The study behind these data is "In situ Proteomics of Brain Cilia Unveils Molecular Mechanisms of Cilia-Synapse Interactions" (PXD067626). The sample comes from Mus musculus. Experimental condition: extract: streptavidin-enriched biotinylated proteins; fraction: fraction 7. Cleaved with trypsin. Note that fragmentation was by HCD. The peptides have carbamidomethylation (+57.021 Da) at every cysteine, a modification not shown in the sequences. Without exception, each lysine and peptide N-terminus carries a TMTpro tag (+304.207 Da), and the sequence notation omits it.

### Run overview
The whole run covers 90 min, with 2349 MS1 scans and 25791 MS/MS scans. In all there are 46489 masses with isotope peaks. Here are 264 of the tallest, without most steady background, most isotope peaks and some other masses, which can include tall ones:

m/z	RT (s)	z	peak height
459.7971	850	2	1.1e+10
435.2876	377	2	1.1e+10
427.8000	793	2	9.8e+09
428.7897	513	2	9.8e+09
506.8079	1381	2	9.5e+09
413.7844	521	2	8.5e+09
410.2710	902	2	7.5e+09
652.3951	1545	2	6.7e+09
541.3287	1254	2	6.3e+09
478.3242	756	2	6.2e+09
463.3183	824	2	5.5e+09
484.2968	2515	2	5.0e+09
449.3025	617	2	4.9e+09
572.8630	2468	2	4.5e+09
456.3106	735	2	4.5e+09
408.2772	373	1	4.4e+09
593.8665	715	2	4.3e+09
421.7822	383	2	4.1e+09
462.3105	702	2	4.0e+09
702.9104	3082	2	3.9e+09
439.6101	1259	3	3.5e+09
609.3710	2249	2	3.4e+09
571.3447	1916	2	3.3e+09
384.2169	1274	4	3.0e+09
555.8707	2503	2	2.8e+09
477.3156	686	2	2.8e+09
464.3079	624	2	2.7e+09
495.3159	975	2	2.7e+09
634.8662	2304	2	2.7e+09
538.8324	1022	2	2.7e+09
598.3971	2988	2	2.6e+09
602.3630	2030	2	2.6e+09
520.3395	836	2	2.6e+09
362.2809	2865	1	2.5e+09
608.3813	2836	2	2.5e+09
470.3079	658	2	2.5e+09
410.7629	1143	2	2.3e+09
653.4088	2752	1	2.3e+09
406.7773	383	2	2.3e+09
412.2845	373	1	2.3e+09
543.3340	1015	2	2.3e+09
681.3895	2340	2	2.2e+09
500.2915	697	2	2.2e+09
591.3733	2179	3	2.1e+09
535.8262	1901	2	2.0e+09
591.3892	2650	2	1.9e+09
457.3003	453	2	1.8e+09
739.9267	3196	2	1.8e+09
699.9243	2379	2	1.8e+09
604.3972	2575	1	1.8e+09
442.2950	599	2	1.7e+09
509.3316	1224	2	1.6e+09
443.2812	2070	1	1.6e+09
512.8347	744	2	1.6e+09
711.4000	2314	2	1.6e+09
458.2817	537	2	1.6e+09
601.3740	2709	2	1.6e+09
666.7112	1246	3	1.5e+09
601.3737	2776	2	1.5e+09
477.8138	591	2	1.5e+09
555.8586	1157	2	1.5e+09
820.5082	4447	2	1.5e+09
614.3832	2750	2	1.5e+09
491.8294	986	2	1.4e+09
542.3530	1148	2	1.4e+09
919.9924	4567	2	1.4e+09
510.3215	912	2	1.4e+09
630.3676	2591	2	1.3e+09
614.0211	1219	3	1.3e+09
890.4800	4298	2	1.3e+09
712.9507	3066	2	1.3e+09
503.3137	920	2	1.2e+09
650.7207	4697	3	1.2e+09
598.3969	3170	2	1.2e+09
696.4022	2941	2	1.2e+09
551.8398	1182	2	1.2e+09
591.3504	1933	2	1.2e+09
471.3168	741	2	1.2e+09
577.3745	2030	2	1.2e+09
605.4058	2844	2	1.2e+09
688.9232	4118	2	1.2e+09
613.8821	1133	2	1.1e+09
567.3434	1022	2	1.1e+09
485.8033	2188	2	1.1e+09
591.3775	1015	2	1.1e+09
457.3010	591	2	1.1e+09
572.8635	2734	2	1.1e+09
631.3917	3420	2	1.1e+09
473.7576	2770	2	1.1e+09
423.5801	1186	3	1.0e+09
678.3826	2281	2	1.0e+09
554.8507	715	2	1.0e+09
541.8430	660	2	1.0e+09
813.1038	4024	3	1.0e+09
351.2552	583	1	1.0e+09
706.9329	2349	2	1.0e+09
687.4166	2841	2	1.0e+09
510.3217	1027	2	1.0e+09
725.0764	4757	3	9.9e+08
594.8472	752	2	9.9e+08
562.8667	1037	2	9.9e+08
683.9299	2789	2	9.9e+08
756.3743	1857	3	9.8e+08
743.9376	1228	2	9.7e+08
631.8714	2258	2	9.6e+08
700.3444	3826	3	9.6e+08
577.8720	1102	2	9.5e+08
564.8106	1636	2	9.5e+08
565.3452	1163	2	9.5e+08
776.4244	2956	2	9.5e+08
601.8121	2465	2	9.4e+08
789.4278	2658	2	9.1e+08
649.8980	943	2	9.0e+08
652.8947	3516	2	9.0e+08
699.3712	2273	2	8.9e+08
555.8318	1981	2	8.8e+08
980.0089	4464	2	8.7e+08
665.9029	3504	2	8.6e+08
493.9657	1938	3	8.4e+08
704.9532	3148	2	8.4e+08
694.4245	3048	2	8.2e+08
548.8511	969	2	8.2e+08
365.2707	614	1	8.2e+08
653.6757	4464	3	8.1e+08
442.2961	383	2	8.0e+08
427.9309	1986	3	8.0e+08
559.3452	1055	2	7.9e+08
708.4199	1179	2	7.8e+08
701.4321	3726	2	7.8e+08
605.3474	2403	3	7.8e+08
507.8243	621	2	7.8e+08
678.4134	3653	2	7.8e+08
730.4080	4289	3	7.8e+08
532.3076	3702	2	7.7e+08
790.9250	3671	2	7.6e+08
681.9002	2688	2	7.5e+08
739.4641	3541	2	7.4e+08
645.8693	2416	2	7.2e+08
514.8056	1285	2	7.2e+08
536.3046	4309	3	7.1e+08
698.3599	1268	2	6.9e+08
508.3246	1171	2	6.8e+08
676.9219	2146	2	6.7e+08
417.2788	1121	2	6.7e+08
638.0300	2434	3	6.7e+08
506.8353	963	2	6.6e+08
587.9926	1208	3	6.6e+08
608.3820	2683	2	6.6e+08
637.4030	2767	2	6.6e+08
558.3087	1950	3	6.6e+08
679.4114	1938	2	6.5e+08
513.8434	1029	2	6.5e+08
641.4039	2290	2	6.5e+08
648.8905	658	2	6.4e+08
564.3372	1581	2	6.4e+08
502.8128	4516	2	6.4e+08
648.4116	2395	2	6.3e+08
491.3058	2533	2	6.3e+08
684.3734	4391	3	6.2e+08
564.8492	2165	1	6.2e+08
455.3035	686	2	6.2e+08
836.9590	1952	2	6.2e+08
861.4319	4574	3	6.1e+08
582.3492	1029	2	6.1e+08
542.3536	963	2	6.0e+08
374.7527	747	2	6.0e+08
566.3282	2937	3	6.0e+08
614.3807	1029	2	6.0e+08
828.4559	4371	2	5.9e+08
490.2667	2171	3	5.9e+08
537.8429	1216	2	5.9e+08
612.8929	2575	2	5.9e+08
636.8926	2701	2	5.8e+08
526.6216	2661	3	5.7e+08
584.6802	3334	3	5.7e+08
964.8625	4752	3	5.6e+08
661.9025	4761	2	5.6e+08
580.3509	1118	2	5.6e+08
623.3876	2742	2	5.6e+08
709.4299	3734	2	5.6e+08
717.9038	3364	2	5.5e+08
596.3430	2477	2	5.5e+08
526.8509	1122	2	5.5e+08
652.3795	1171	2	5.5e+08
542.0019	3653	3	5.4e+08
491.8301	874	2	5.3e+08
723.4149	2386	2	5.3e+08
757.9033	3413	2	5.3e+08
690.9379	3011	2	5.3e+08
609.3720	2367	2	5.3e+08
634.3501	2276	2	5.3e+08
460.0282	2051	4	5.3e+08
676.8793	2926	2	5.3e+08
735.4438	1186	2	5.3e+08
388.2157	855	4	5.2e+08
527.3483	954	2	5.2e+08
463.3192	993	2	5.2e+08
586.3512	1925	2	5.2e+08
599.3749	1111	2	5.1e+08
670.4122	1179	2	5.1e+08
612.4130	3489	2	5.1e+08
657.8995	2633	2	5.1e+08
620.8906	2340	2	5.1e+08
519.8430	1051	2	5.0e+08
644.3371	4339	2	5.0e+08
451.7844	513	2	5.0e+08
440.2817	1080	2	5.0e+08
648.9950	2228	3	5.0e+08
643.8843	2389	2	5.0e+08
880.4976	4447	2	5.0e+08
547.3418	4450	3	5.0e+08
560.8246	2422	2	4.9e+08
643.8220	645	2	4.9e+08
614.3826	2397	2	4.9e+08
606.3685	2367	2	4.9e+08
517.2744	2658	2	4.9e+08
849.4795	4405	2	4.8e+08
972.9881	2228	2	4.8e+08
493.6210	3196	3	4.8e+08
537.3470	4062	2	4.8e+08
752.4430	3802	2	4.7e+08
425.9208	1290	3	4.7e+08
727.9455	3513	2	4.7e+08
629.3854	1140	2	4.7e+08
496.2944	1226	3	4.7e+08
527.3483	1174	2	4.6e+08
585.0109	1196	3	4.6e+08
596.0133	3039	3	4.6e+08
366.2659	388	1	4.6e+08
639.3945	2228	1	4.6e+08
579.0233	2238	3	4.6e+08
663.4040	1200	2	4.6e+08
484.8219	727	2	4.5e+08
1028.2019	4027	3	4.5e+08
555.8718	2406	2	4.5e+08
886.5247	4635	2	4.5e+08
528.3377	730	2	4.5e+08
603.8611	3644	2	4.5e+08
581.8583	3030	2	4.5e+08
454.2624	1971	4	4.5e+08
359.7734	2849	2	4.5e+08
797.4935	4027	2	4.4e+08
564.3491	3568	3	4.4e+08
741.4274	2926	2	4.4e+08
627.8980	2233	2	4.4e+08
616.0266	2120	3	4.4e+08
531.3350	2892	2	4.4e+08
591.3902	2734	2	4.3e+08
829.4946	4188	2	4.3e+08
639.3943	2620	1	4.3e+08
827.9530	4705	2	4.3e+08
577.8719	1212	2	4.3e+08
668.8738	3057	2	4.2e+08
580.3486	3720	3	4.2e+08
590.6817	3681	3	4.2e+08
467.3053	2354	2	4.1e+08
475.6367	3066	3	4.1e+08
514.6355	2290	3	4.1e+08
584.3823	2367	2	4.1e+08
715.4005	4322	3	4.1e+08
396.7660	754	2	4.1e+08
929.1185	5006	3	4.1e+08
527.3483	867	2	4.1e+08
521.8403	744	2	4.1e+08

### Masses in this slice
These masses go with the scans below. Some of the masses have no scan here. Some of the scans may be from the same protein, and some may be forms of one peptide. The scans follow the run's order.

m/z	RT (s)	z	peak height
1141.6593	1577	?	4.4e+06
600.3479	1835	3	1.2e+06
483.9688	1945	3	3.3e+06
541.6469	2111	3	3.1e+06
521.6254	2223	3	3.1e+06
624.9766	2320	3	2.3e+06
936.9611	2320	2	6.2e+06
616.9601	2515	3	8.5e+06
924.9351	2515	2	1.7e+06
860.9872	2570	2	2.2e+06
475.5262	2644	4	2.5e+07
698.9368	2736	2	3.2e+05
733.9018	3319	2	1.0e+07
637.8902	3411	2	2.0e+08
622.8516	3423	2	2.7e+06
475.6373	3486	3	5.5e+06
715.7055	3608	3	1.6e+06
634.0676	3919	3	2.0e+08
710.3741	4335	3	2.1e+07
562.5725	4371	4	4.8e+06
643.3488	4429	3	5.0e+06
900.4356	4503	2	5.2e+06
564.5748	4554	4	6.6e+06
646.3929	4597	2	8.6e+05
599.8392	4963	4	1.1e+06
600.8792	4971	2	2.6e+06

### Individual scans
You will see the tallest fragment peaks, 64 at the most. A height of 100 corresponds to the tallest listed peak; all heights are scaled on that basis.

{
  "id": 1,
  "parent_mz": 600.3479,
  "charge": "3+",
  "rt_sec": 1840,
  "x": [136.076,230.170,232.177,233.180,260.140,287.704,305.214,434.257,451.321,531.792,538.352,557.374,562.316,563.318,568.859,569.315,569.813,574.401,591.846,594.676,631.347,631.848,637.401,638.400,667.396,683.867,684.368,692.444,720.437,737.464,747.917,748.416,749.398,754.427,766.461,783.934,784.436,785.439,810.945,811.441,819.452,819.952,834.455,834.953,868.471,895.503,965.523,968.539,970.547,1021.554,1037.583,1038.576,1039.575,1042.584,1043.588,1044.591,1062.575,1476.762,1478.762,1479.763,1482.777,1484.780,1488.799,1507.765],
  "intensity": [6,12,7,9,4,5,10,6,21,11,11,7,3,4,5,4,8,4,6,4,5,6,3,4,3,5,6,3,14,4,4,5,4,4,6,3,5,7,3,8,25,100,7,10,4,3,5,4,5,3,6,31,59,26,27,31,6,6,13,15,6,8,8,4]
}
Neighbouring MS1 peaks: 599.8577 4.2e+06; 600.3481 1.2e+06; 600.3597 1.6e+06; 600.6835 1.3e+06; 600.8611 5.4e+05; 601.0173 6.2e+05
Proposed sequence: LRYPPNSESK, probability 99%
Source protein: Aldehyde dehydrogenase family 3 member A2 (Aldh3a2, P47740)
Ions assigned:
mz,ion
451.321,y1
538.352,y2
667.396,y3
754.427,y4
868.471,y5
965.523,y6
1062.575,y7
531.792,y7 2+
574.401,b2
287.704,b2 2+
737.464,b3
631.347,b8 2+
557.374,b2-NH3
720.437,b3-NH3
594.676,parent-NH3 3+
136.076,Y immonium
305.214,intact tag
631.848,b8 2+ M+1

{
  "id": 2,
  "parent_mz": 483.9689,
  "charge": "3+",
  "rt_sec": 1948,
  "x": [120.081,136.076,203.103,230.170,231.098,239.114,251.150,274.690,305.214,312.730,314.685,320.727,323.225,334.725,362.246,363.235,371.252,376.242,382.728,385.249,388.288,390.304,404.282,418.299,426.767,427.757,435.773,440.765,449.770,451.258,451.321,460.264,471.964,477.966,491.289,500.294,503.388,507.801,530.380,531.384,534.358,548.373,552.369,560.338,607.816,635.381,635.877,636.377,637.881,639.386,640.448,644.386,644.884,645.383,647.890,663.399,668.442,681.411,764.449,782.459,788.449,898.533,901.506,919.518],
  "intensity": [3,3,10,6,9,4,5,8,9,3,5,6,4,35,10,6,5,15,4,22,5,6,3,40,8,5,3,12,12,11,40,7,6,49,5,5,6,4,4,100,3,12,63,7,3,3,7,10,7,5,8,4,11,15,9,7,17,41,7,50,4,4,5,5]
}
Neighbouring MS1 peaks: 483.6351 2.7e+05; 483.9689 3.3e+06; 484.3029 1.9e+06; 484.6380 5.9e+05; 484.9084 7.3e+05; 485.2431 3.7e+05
Proposed sequence: LLHTETK, probability 99%
Source protein: Disks large-associated protein 2 (Dlgap2, Q8BJ42)
Ions assigned:
mz,ion
451.321,y1
552.369,y2
681.411,y3
782.459,y4
919.518,y5
460.264,y5 2+
418.299,b1
531.384,b2
668.442,b3
334.725,b3 2+
385.249,b4 2+
898.533,b5
449.770,b5 2+
500.294,b6 2+
534.358,y2-H2O
663.399,y3-H2O
764.449,y4-H2O
382.728,y4-H2O 2+
901.506,y5-H2O
451.258,y5-H2O 2+
507.801,y6-H2O 2+
376.242,b4-H2O 2+
440.765,b5-H2O 2+
491.289,b6-H2O 2+
390.304,a1
503.388,a2
640.448,a3
477.966,parent-H2O 3+
203.103,internal TE-CO
231.098,internal TE
239.114,internal HT
251.150,internal LH
305.214,intact tag

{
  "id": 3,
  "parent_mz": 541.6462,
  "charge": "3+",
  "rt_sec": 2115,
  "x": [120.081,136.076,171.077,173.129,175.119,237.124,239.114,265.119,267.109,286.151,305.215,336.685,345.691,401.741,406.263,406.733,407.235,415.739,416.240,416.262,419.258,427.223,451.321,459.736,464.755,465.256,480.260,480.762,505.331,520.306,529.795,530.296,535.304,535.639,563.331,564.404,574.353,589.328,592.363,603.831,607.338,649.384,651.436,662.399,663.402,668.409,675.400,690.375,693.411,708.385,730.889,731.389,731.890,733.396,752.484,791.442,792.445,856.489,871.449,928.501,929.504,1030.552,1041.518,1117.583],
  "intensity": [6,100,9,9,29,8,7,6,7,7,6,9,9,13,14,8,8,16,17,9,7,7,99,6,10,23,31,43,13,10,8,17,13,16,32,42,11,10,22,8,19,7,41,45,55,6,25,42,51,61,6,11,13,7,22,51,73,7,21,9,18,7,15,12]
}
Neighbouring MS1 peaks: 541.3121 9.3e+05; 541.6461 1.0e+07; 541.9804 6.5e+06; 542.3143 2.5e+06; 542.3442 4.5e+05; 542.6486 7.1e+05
Proposed sequence: NTSTYTSLK, probability 99%
Source protein: Calcium-independent phospholipase A2-gamma (Pnpla8, Q8K1N1)
Ions assigned:
mz,ion
451.321,y1
564.404,y2
651.436,y3
752.484,y4
419.258,b1
520.306,b2
607.338,b3
708.385,b4
871.449,b5
589.328,b3-H2O
690.375,b4-H2O
1041.518,b7-H2O
535.639,parent-H2O 3+
136.076,Y immonium
305.215,intact tag

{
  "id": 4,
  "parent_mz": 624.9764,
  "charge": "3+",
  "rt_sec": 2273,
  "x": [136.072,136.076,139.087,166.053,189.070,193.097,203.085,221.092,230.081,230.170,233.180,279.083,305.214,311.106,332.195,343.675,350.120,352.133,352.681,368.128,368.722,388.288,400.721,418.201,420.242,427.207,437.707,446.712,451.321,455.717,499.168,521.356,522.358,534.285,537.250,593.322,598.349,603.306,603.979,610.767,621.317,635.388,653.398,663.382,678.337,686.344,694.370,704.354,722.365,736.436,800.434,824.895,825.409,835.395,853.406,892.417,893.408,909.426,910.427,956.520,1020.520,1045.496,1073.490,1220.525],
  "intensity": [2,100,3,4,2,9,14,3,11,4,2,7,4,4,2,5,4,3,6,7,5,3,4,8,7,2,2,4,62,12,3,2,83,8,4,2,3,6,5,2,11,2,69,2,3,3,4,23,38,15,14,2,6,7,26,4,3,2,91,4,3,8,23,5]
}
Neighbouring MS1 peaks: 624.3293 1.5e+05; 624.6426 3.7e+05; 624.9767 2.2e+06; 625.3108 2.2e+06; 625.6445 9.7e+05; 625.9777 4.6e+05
Proposed sequence: DNSTMGYM[Oxidation]MAK, probability 99%
Source protein: Heat shock protein HSP 90-beta (Hsp90ab1, P11499)
Ions assigned:
mz,ion
451.321,y1
522.358,y2
653.398,y3
800.434,y4
400.721,y4 2+
1020.520,y6
420.242,b1
534.285,b2
621.317,b3
722.365,b4
853.406,b5
910.427,b6
1073.490,b7
1220.525,b8
635.388,y3-H2O
736.436,y4-CH4SO
368.722,y4-CH4SO 2+
956.520,y6-CH4SO
603.306,b3-H2O
704.354,b4-H2O
835.395,b5-H2O
892.417,b6-H2O
893.408,b6-NH3
593.322,a3
694.370,a4
825.409,a5
1045.496,a7
189.070,internal MG
193.097,internal GY-CO
203.085,internal MA
221.092,internal GY
279.083,internal M[Oxidation]M
311.106,internal YM[Oxidation]
350.120,internal M[Oxidation]MA
352.133,internal MGY
368.128,internal GYM[Oxidation]
499.168,internal MGYM[Oxidation]
136.076,Y immonium
305.214,intact tag

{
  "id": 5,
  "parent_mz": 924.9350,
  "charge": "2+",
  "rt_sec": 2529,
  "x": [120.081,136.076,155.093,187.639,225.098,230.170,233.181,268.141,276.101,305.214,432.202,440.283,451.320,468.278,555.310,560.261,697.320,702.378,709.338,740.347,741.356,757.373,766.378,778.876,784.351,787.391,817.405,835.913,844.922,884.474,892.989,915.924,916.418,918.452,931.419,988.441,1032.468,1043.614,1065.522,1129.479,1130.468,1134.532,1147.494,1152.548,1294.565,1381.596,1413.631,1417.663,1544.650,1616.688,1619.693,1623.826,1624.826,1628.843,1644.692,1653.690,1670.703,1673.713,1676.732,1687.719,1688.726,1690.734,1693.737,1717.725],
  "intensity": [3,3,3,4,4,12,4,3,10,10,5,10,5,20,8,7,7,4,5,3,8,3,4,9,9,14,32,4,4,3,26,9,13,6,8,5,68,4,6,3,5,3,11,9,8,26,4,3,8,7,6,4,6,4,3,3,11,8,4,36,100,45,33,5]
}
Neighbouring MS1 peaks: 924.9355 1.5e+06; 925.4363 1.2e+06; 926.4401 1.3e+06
Proposed sequence: YSFDTFSHQRPC, probability 99%
Source protein: Aldehyde dehydrogenase family 3 member A2 (Aldh3a2, P47740)
Ions assigned:
mz,ion
276.101,y2
432.202,y3
560.261,y4
697.320,y5
784.351,y6
931.419,y7
1032.468,y8
1147.494,y9
1294.565,y10
1381.596,y11
468.278,b1
555.310,b2
702.378,b3
817.405,b4
918.452,b5
1065.522,b6
1152.548,b7
1417.663,b9
709.338,b9 2+
787.391,b10 2+
835.913,b11 2+
1129.479,y9-H2O
1130.468,y9-NH3
778.876,b10-NH3 2+
440.283,a1
915.924,parent-H2O 2+
916.418,parent-NH3 2+
225.098,internal SH
120.081,F immonium
136.076,Y immonium
305.214,intact tag

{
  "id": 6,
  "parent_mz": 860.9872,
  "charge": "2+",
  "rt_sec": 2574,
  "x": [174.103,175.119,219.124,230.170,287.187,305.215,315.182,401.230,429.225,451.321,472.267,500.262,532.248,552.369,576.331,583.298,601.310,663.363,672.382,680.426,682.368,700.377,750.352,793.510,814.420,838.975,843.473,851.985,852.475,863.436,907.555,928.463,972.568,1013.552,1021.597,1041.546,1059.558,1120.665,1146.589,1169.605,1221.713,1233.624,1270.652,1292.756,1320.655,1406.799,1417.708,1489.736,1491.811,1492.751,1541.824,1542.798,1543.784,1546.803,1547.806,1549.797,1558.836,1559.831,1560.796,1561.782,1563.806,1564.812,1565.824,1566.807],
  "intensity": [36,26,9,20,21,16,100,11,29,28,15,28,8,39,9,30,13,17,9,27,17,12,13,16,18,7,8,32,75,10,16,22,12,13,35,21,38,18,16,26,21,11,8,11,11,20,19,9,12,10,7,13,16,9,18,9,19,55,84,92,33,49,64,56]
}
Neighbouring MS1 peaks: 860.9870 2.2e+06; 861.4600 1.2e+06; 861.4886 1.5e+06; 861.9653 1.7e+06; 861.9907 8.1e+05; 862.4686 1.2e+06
Proposed sequence: no confident match

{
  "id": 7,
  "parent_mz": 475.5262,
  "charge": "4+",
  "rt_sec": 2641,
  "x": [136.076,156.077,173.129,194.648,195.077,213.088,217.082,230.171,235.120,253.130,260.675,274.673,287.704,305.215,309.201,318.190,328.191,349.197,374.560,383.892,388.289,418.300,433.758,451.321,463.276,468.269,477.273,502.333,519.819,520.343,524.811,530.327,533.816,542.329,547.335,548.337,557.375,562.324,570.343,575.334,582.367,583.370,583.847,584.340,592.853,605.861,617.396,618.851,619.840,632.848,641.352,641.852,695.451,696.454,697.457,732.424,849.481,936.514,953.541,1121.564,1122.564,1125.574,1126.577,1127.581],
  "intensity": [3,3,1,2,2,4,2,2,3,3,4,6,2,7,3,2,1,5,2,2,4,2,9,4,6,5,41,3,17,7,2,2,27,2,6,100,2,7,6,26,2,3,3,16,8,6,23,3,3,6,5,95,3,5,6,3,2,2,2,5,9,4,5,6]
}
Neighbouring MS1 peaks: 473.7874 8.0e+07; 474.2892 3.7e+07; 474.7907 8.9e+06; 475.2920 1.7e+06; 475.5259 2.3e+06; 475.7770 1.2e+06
Proposed sequence: IRYESLTDPS[Dehydrated]K, probability 90%
Source protein: Heat shock protein HSP 90-beta (Hsp90ab1, P11499) (or a close relative)
Ions assigned:
mz,ion
451.321,y1
520.343,y2
260.675,y2 2+
617.396,y3
309.201,y3 2+
732.424,y4
418.300,b1
287.704,b2 2+
433.758,b4 2+
953.541,b5
477.273,b5 2+
533.816,b6 2+
584.340,b7 2+
641.852,b8 2+
502.333,y2-H2O
557.375,b2-NH3
849.481,b4-NH3
936.514,b5-NH3
468.269,b5-H2O 2+
524.811,b6-H2O 2+
575.334,b7-H2O 2+
632.848,b8-H2O 2+
213.088,internal DP
217.082,internal ES
136.076,Y immonium
305.215,intact tag

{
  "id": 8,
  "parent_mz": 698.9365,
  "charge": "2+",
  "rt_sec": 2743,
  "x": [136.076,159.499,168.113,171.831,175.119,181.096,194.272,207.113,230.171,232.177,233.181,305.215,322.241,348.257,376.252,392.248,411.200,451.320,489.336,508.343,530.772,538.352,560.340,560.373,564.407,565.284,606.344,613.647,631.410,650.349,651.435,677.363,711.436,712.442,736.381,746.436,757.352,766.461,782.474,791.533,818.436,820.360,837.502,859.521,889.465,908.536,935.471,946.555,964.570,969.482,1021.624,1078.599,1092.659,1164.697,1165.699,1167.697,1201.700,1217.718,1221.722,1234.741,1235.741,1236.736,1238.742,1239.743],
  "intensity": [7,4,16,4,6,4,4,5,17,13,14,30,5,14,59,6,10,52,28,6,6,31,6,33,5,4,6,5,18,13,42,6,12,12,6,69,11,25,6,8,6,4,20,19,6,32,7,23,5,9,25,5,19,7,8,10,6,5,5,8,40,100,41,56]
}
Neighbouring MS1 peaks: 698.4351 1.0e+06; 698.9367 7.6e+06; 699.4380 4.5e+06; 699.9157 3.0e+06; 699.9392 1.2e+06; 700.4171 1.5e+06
Proposed sequence: AIAADLSK, probability 99%
Source protein: Aldehyde dehydrogenase family 3 member A2 (Aldh3a2, P47740)
Ions assigned:
mz,ion
451.320,y1
538.352,y2
651.435,y3
766.461,y4
837.502,y5
908.536,y6
1021.624,y7
376.252,b1
489.336,b2
560.373,b3
631.410,b4
746.436,b5
859.521,b6
946.555,b7
348.257,a1
305.215,intact tag

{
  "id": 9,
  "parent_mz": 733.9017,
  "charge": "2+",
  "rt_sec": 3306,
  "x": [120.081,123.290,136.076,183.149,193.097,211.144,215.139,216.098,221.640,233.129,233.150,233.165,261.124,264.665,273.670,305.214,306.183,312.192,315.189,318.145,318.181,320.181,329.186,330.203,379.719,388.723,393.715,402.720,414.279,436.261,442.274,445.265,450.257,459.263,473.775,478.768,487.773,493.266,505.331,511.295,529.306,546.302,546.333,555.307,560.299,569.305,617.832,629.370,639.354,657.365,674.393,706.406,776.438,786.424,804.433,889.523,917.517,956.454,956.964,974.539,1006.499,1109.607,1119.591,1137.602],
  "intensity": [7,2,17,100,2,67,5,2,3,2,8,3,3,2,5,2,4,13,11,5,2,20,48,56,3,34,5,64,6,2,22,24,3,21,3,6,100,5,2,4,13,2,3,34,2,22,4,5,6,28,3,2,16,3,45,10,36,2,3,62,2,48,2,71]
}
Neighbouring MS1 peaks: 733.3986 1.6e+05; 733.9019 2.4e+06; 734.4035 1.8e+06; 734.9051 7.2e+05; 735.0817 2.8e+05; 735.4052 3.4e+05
Proposed sequence: HSQFIGYPIT, probability 99%
Source protein: Heat shock protein HSP 90-beta (Hsp90ab1, P11499) (or a close relative)
Ions assigned:
mz,ion
233.150,y2
330.203,y3
493.266,y4
442.274,b1
529.306,b2
657.365,b3
804.433,b4
917.517,b5
459.263,b5 2+
974.539,b6
487.773,b6 2+
1137.602,b7
569.305,b7 2+
617.832,b8 2+
215.139,y2-H2O
312.192,y3-H2O
511.295,b2-H2O
639.354,b3-H2O
786.424,b4-H2O
450.257,b5-H2O 2+
478.768,b6-H2O 2+
1119.591,b7-H2O
560.299,b7-H2O 2+
414.279,a1
629.370,a3
776.438,a4
889.523,a5
1109.607,a7
183.149,internal PI-CO
211.144,internal PI
216.098,internal SQ
233.129,internal YP-CO
261.124,internal YP
318.145,internal GYP
318.181,internal FIG
120.081,F immonium
136.076,Y immonium
305.214,intact tag

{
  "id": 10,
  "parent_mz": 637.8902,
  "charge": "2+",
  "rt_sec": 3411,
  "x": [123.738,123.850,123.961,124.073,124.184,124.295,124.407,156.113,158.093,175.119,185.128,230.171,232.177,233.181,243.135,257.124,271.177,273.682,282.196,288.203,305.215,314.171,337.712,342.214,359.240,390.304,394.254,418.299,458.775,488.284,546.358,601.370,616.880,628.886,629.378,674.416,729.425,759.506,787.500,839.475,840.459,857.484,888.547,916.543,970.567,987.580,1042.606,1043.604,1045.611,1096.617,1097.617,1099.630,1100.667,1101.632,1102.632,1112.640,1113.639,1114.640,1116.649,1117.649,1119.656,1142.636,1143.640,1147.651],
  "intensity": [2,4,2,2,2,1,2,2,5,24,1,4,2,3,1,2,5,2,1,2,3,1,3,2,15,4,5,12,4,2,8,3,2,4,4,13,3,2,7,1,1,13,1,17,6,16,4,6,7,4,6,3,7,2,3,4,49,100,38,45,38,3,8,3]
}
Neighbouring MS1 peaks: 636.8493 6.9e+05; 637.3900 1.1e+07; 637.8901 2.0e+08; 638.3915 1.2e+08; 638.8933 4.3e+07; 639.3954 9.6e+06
Proposed sequence: LQQLEALR, probability 99%
Source protein: Aldehyde dehydrogenase family 3 member A2 (Aldh3a2, P47740)
Ions assigned:
mz,ion
175.119,y1
288.203,y2
359.240,y3
488.284,y4
601.370,y5
729.425,y6
857.484,y7
418.299,b1
546.358,b2
674.416,b3
787.500,b4
916.543,b5
987.580,b6
1100.667,b7
158.093,y1-NH3
271.177,y2-NH3
342.214,y3-NH3
839.475,y7-H2O
840.459,y7-NH3
390.304,a1
759.506,a4
888.547,a5
628.886,parent-H2O 2+
629.378,parent-NH3 2+
314.171,internal LEA
305.215,intact tag

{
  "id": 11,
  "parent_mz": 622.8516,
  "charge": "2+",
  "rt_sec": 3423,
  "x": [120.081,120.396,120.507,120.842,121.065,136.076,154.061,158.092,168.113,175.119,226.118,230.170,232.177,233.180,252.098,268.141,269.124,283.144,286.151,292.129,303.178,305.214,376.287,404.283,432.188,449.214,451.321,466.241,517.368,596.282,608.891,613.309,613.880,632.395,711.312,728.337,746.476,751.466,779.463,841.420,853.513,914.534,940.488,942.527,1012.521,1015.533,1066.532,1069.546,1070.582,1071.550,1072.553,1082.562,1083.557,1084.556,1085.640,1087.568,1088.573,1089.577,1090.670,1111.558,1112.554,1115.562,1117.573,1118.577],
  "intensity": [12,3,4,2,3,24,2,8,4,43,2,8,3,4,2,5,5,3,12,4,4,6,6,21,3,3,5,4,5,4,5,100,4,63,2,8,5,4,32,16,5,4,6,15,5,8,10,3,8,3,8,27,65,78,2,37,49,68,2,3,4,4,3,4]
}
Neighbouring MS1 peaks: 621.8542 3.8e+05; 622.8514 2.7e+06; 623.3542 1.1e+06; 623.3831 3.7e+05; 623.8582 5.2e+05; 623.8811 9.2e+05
Proposed sequence: VLDFYQR, probability 99%
Source protein: Transmembrane protein 94 (Tmem94, Q7TSH8)
Ions assigned:
mz,ion
175.119,y1
303.178,y2
466.241,y3
613.309,y4
728.337,y5
841.420,y6
404.283,b1
517.368,b2
632.395,b3
779.463,b4
942.527,b5
1070.582,b6
158.092,y1-NH3
286.151,y2-NH3
449.214,y3-NH3
596.282,y4-NH3
711.312,y5-NH3
376.287,a1
751.466,a4
914.534,a5
292.129,internal YQ
120.081,F immonium
136.076,Y immonium
305.214,intact tag

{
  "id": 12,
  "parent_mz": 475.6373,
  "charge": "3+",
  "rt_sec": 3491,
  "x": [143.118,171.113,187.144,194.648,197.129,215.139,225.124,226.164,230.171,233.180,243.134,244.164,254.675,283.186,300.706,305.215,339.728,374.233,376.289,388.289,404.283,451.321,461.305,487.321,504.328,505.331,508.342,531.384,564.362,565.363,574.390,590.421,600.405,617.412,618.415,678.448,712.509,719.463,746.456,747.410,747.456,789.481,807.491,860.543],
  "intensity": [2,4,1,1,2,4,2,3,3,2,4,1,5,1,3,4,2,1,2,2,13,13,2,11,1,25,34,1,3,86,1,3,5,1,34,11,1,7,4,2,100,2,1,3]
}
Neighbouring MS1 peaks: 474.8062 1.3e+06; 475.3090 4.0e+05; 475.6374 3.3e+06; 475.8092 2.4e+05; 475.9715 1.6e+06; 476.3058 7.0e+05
Proposed sequence: VTLELGGK, probability 99%
Source protein: Aldehyde dehydrogenase family 3 member A2 (Aldh3a2, P47740) (or a close relative)
Ions assigned:
mz,ion
451.321,y1
226.164,y1 2+
508.342,y2
254.675,y2 2+
565.363,y3
283.186,y3 2+
678.448,y4
339.728,y4 2+
807.491,y5
404.283,b1
505.331,b2
618.415,b3
747.456,b4
860.543,b5
789.481,y5-H2O
487.321,b2-H2O
600.405,b3-H2O
376.289,a1
590.421,a3
719.463,a4
143.118,internal LG-CO
171.113,internal LG
187.144,internal TL-CO
197.129,internal TL-H2O
215.139,internal TL
225.124,internal LE-H2O
243.134,internal LE
305.215,intact tag

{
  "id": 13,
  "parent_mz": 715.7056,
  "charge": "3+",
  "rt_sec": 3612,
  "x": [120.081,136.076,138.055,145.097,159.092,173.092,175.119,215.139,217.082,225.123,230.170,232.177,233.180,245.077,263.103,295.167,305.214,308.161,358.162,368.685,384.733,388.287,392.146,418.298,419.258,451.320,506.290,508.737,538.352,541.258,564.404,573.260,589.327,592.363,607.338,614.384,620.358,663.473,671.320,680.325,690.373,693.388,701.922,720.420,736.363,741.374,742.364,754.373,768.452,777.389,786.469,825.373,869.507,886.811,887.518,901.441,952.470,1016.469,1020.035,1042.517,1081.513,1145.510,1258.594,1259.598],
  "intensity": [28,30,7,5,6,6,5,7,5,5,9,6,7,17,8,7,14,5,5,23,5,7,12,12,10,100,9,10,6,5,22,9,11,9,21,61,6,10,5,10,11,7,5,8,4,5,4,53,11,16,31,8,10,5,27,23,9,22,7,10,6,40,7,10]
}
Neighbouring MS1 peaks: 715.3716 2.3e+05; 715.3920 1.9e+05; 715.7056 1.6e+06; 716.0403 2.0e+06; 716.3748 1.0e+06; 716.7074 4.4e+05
Proposed sequence: NSTM[Oxidation]FDELTATYK, probability 99%
Source protein: Serine/threonine-protein phosphatase 2A 56 kDa regulatory subunit epsilon isoform (Ppp2r5e, Q61151)
Ions assigned:
mz,ion
451.320,y1
614.384,y2
786.469,y4
887.518,y5
419.258,b1
506.290,b2
607.338,b3
754.373,b4
901.441,b5
1016.469,b6
1145.510,b7
1258.594,b8
768.452,y4-H2O
384.733,y4-H2O 2+
869.507,y5-H2O
589.327,b3-H2O
690.373,b4-CH4SO
736.363,b4-H2O
952.470,b6-CH4SO
1081.513,b7-CH4SO
145.097,internal TA-CO
173.092,internal TA
215.139,internal LT
217.082,internal DE-CO
245.077,internal DE
263.103,internal FD
358.162,internal DEL
392.146,internal FDE
120.081,F immonium
136.076,Y immonium
305.214,intact tag
1259.598,b8 M+1

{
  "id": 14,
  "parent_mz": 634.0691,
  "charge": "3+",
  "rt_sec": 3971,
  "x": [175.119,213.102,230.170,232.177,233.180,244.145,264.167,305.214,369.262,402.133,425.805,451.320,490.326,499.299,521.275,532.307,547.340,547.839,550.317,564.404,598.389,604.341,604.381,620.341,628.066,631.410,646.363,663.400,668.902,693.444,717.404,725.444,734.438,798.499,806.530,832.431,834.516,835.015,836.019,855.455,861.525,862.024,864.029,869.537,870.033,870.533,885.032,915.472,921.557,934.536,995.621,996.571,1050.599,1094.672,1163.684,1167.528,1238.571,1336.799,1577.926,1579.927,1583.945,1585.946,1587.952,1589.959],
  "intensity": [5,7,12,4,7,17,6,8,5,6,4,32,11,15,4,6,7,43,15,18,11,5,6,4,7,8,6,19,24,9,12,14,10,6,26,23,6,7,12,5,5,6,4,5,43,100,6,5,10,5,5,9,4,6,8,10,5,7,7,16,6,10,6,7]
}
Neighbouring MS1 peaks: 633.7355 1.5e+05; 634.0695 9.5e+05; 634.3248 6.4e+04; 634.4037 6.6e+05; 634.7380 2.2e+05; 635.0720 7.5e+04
Proposed sequence: KLEDLELK, probability 99%
Source protein: Serine/threonine-protein phosphatase 2A 56 kDa regulatory subunit epsilon isoform (Ppp2r5e, Q61151)
Ions assigned:
mz,ion
451.320,y1
564.404,y2
693.444,y3
806.530,y4
921.557,y5
1050.599,y6
1163.684,y7
369.262,b1 2+
425.805,b2 2+
490.326,b3 2+
1094.672,b4
547.839,b4 2+
604.381,b5 2+
1336.799,b6
668.902,b6 2+
725.444,b7 2+
628.066,parent-H2O 3+
305.214,intact tag

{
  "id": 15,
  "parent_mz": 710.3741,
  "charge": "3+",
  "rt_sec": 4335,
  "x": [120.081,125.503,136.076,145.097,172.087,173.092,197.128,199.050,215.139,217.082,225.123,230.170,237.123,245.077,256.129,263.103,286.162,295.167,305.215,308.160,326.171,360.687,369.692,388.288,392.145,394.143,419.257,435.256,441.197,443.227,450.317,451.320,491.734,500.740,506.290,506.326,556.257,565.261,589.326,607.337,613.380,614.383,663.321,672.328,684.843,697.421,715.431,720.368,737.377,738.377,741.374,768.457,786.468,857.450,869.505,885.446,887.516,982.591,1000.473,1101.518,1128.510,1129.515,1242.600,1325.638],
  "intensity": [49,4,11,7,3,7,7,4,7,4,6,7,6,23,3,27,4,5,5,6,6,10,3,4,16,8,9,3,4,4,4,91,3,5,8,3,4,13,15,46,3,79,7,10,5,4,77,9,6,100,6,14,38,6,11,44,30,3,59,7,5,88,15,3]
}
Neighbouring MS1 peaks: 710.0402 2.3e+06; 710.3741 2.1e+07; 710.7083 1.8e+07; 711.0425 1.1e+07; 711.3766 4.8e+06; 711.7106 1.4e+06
Compared with scan 13, this peptide measures about 15.99 Da lighter. The peaks in common include that scan's b1, b2, b3, y1, y2, y4 and y5. Moved by the same mass: that scan's b4 to 738.377, b5 to 885.446, b6 to 1000.473, b7 to 1129.515, b8 to 1242.600.
Proposed sequence: NSTMFDELTATYK, probability 99%
Source protein: Serine/threonine-protein phosphatase 2A 56 kDa regulatory subunit epsilon isoform (Ppp2r5e, Q61151)
Ions assigned:
mz,ion
451.320,y1
614.383,y2
715.431,y3
786.468,y4
887.516,y5
419.257,b1
506.290,b2
607.337,b3
738.377,b4
885.446,b5
1000.473,b6
1129.515,b7
1242.600,b8
697.421,y3-H2O
768.457,y4-H2O
869.505,y5-H2O
435.256,y5-H2O 2+
982.591,y6-H2O
589.326,b3-H2O
720.368,b4-H2O
1325.638,b9-H2O
857.450,a5
1101.518,a7
145.097,internal TA-CO
173.092,internal TA
197.128,internal LT-H2O
215.139,internal LT
217.082,internal DE-CO
245.077,internal DE
263.103,internal FD
392.145,internal FDE
394.143,internal MFD
120.081,F immonium
136.076,Y immonium
305.215,intact tag

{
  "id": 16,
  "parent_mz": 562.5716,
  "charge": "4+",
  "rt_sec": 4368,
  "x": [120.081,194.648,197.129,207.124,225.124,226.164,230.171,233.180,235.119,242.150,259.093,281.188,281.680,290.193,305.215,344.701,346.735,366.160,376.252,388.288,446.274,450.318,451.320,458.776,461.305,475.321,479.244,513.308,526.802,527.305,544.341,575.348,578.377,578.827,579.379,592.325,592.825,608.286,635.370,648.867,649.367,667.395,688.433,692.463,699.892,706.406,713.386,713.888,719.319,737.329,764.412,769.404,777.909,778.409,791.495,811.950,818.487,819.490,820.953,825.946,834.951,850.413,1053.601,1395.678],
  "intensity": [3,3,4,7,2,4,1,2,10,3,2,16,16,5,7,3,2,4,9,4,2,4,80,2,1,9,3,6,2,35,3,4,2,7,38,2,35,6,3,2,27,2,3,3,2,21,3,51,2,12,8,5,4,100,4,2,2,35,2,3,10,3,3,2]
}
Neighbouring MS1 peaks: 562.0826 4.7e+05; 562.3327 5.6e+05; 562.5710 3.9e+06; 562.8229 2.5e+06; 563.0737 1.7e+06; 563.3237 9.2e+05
Proposed sequence: AVSSGLPHMIEELQK, probability 99%
Source protein: Cullin-2 (Cul2, Q9D4H8)
Ions assigned:
mz,ion
451.320,y1
226.164,y1 2+
579.379,y2
290.193,y2 2+
692.463,y3
346.735,y3 2+
376.252,b1
475.321,b2
706.406,b5
819.490,b6
1053.601,b8
527.305,b8 2+
592.825,b9 2+
649.367,b10 2+
713.888,b11 2+
778.409,b12 2+
834.951,b13 2+
281.680,y2-NH3 2+
544.341,b3-H2O
769.404,b12-H2O 2+
825.946,b13-H2O 2+
791.495,a6
207.124,internal PH-CO
235.119,internal PH
242.150,internal LQ
259.093,internal EE
366.160,internal PHM
479.244,internal LPHM
608.286,internal PHMIE
737.329,internal PHMIEE
305.215,intact tag

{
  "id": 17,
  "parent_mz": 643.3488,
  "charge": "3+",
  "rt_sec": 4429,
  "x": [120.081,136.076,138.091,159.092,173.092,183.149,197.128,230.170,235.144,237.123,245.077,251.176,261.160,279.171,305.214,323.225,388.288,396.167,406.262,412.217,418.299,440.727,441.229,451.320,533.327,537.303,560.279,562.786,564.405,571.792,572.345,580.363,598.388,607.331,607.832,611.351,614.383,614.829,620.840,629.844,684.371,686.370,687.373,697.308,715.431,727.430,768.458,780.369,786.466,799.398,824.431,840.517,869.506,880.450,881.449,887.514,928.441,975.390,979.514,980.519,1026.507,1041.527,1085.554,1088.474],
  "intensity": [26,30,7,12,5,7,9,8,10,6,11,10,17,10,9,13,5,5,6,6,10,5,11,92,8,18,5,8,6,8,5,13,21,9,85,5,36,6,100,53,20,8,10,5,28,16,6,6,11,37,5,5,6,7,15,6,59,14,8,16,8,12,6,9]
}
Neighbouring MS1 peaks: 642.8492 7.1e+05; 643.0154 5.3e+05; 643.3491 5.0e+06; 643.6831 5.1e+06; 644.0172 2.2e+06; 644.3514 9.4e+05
Relative to scan 15, this peptide measures about 201.08 Da lighter. Shared peaks include scan 15's y1, y2, y3, y4 and y5. Moved by the same mass: scan 15's b3 to 406.262 (b1 here), b4 to 537.303 (b2 here), b5 to 684.371 (b3 here), b6 to 799.398 (b4 here), b7 to 928.441 (b5 here).
Proposed sequence: TMFDELTATYK, probability 99%
Source protein: Serine/threonine-protein phosphatase 2A 56 kDa regulatory subunit epsilon isoform (Ppp2r5e, Q61151)
Ions assigned:
mz,ion
451.320,y1
614.383,y2
715.431,y3
786.466,y4
887.514,y5
406.262,b1
537.303,b2
684.371,b3
799.398,b4
928.441,b5
1041.527,b6
768.458,y4-H2O
869.506,y5-H2O
687.373,y9-H2O 2+
120.081,F immonium
136.076,Y immonium
305.214,intact tag

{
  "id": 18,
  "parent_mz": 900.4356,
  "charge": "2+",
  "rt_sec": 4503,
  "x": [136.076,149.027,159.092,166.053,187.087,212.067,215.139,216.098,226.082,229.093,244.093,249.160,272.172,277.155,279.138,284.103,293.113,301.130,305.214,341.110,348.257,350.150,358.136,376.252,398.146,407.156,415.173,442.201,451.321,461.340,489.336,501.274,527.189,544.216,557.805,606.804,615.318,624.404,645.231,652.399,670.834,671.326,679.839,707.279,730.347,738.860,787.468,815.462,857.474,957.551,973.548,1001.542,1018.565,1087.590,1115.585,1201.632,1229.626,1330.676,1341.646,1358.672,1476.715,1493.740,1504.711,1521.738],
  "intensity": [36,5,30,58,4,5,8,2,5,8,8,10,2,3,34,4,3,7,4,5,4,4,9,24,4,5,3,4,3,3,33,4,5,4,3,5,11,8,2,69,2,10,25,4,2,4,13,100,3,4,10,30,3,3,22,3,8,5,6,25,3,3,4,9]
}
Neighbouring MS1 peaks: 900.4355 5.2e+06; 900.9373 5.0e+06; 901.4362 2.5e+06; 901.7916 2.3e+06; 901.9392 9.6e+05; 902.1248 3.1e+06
Proposed sequence: ALYYWNNEYIM[Oxidation], probability 99%
Source protein: Serine/threonine-protein phosphatase 2A 56 kDa regulatory subunit epsilon isoform (Ppp2r5e, Q61151) (or a close relative)
Ions assigned:
mz,ion
166.053,y1
279.138,y2
442.201,y3
376.252,b1
489.336,b2
652.399,b3
815.462,b4
1001.542,b5
1115.585,b6
1229.626,b7
1358.672,b8
1521.738,b9
215.139,y2-CH4SO
1341.646,b8-NH3
1504.711,b9-NH3
348.257,a1
461.340,a2
624.404,a3
787.468,a4
973.548,a5
1087.590,a6
1201.632,a7
1330.676,a8
1493.740,a9
216.098,internal NE-CO
226.082,internal NE-H2O
229.093,internal NN
244.093,internal NE
249.160,internal LY-CO
277.155,internal LY
293.113,internal EY
301.130,internal WN
350.150,internal YW
358.136,internal NNE
407.156,internal NEY
415.173,internal WNN
544.216,internal WNNE
136.076,Y immonium
159.092,W immonium
305.214,intact tag

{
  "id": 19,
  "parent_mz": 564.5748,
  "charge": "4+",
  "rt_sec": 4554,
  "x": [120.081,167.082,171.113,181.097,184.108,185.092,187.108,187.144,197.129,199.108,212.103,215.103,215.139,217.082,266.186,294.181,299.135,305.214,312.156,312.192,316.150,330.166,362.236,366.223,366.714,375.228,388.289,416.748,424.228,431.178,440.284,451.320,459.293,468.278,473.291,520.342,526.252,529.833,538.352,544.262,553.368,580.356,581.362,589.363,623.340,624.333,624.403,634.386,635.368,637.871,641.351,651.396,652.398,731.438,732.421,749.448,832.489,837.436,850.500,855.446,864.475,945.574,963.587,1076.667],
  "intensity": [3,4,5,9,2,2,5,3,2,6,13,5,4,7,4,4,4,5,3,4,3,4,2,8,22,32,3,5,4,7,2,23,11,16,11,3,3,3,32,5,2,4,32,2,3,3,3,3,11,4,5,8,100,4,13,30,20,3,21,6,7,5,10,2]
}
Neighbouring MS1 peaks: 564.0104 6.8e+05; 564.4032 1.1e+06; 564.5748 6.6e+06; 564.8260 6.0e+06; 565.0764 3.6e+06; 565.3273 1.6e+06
Proposed sequence: YLAPTILTDVDPNSK, probability 99%
Source protein: Aldehyde dehydrogenase family 3 member A2 (Aldh3a2, P47740)
Ions assigned:
mz,ion
451.320,y1
538.352,y2
375.228,y4 2+
864.475,y5
468.278,b1
581.362,b2
652.398,b3
749.448,b4
850.500,b5
963.587,b6
1076.667,b7
520.342,y2-H2O
635.368,y3-NH3
732.421,y4-NH3
366.223,y4-H2O 2+
366.714,y4-NH3 2+
424.228,y5-NH3 2+
634.386,b3-H2O
731.438,b4-H2O
832.489,b5-H2O
945.574,b6-H2O
440.284,a1
553.368,a2
624.403,a3
171.113,internal PT-CO
181.097,internal PT-H2O
184.108,internal PN-CO
187.108,internal DV-CO
187.144,internal TI-CO
197.129,internal TI-H2O
199.108,internal PT
212.103,internal PN
215.103,internal DV
215.139,internal TI
217.082,internal TD
294.181,internal PTI-H2O
299.135,internal PNS
312.156,internal VDP
312.192,internal PTI
316.150,internal TDV
330.166,internal LTD
431.178,internal TDVD
641.351,internal PTILTD
305.214,intact tag

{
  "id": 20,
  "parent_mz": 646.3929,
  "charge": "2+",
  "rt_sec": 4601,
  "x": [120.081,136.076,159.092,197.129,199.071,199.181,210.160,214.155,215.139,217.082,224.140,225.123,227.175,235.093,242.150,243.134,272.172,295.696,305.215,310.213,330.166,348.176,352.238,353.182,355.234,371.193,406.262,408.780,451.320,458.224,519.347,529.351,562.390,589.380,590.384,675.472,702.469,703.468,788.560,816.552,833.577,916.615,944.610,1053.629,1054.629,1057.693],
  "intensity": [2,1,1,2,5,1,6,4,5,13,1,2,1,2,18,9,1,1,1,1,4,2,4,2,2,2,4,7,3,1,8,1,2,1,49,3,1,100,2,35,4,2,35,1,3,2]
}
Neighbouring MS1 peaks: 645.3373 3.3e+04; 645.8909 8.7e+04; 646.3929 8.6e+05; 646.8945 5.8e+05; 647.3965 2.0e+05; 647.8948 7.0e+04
Proposed sequence: TLAILQIES, probability 99%
Source protein: NADH dehydrogenase [ubiquinone] 1 beta subcomplex subunit 5, mitochondrial (Ndufb5, Q9CQH3)
Ions assigned:
mz,ion
235.093,y2
348.176,y3
406.262,b1
519.347,b2
590.384,b3
703.468,b4
816.552,b5
944.610,b6
1057.693,b7
217.082,y2-H2O
330.166,y3-H2O
458.224,y4-H2O
562.390,a3
675.472,a4
788.560,a5
916.615,a6
199.181,internal IL-CO
214.155,internal LQ-CO
215.139,internal IE-CO
225.123,internal IE-H2O
227.175,internal IL
242.150,internal LQ
243.134,internal IE
353.182,internal QIE-H2O
355.234,internal ILQ
371.193,internal QIE
305.215,intact tag

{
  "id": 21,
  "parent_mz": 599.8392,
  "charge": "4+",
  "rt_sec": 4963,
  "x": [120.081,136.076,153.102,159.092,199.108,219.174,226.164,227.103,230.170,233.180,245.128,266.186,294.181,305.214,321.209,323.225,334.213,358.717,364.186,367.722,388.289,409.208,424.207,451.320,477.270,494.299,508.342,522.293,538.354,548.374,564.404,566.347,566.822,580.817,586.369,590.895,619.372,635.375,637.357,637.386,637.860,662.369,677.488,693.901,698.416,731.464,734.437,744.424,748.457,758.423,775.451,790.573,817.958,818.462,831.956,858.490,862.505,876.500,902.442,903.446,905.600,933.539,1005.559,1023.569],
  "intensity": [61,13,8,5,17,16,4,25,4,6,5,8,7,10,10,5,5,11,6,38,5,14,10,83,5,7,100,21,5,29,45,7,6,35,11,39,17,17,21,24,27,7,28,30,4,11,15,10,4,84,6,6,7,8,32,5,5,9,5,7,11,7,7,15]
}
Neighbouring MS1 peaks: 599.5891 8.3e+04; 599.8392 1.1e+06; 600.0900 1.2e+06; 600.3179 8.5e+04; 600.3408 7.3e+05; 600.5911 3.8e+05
Proposed sequence: VEELTFHLLEFPEGK, probability 99%
Source protein: Calcium-independent phospholipase A2-gamma (Pnpla8, Q8K1N1)
Ions assigned:
mz,ion
451.320,y1
226.164,y1 2+
508.342,y2
637.386,y3
734.437,y4
367.722,y4 2+
662.369,b3
775.451,b4
876.500,b5
1023.569,b6
580.817,b7 2+
637.357,b8 2+
693.901,b9 2+
758.423,b10 2+
831.956,b11 2+
619.372,y3-H2O
358.717,y4-H2O 2+
858.490,b5-H2O
1005.559,b6-H2O
199.108,internal PE-CO
227.103,internal PE
245.128,internal FP
120.081,F immonium
305.214,intact tag
637.860,b8 2+ M+1

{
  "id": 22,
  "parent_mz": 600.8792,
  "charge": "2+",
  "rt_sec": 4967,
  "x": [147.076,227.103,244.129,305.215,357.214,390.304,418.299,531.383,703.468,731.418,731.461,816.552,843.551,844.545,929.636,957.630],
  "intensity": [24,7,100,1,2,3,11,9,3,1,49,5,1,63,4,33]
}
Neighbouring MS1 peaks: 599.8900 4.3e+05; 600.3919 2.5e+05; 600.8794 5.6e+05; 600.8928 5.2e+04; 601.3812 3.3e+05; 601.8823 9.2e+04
Proposed sequence: ILAELLPQ, probability 99%
Source protein: Aldehyde dehydrogenase family 3 member A2 (Aldh3a2, P47740)
Ions assigned:
mz,ion
147.076,y1
244.129,y2
357.214,y3
418.299,b1
531.383,b2
731.461,b4
844.545,b5
957.630,b6
227.103,y2-NH3
390.304,a1
703.468,a4
816.552,a5
929.636,a6
305.215,intact tag

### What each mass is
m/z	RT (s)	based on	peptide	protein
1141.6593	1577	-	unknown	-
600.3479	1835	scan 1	LRYPPNSESK	Aldh3a2
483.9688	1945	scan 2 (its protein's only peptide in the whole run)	LLHTETK	Dlgap2 (rests on one peptide)
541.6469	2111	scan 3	NTSTYTSLK	Pnpla8
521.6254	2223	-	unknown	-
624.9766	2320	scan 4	DNSTMGYM[Oxidation]MAK	Hsp90ab1
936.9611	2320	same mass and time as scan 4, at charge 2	DNSTMGYM[Oxidation]MAK	Hsp90ab1
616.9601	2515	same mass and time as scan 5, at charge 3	YSFDTFSHQRPC	Aldh3a2
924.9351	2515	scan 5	YSFDTFSHQRPC	Aldh3a2
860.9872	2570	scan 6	unknown	-
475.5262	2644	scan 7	IRYESLTDPS[Dehydrated]K	Hsp90ab1 (or a close relative)
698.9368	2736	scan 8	AIAADLSK	Aldh3a2
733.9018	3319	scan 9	HSQFIGYPIT	Hsp90ab1 (or a close relative)
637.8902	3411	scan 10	LQQLEALR	Aldh3a2
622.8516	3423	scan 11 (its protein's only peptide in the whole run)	VLDFYQR	Tmem94 (rests on one peptide)
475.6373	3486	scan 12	VTLELGGK	Aldh3a2 (or a close relative)
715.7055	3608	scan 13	NSTM[Oxidation]FDELTATYK	Ppp2r5e
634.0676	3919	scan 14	KLEDLELK	Ppp2r5e
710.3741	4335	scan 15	NSTMFDELTATYK	Ppp2r5e
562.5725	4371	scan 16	AVSSGLPHMIEELQK	Cul2
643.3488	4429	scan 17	TMFDELTATYK	Ppp2r5e
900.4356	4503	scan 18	ALYYWNNEYIM[Oxidation]	Ppp2r5e (or a close relative)
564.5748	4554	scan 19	YLAPTILTDVDPNSK	Aldh3a2
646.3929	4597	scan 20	TLAILQIES	Ndufb5
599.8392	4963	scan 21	VEELTFHLLEFPEGK	Pnpla8
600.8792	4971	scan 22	ILAELLPQ	Aldh3a2

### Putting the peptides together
- Scans 1, 5, 8, 10, 12, 19 and 22: 7 peptides of Aldehyde dehydrogenase family 3 member A2 (Aldh3a2, P47740). These scans cover residues 24-31, 44-51, 146-153, 204-211, 312-326, 414-425 and 438-447 of its 484 residues. 1 of the peptides could also come from a close relative.
- Scans 3 and 21: 2 peptides of Calcium-independent phospholipase A2-gamma (Pnpla8, Q8K1N1). These scans cover residues 377-391 and 663-671 of its 776 residues.
- Scans 4, 7 and 9: 3 peptides of Heat shock protein HSP 90-beta (Hsp90ab1, P11499). These scans cover residues 54-64, 205-214 and 613-623 of its 724 residues. 2 of the peptides could also come from a close relative.
- Scans 13, 14, 15, 17 and 18: 4 peptides of Serine/threonine-protein phosphatase 2A 56 kDa regulatory subunit epsilon isoform (Ppp2r5e, Q61151). These scans cover residues 363-373, 418-430 and 449-456 of its 467 residues. 1 of the peptides could also come from a close relative.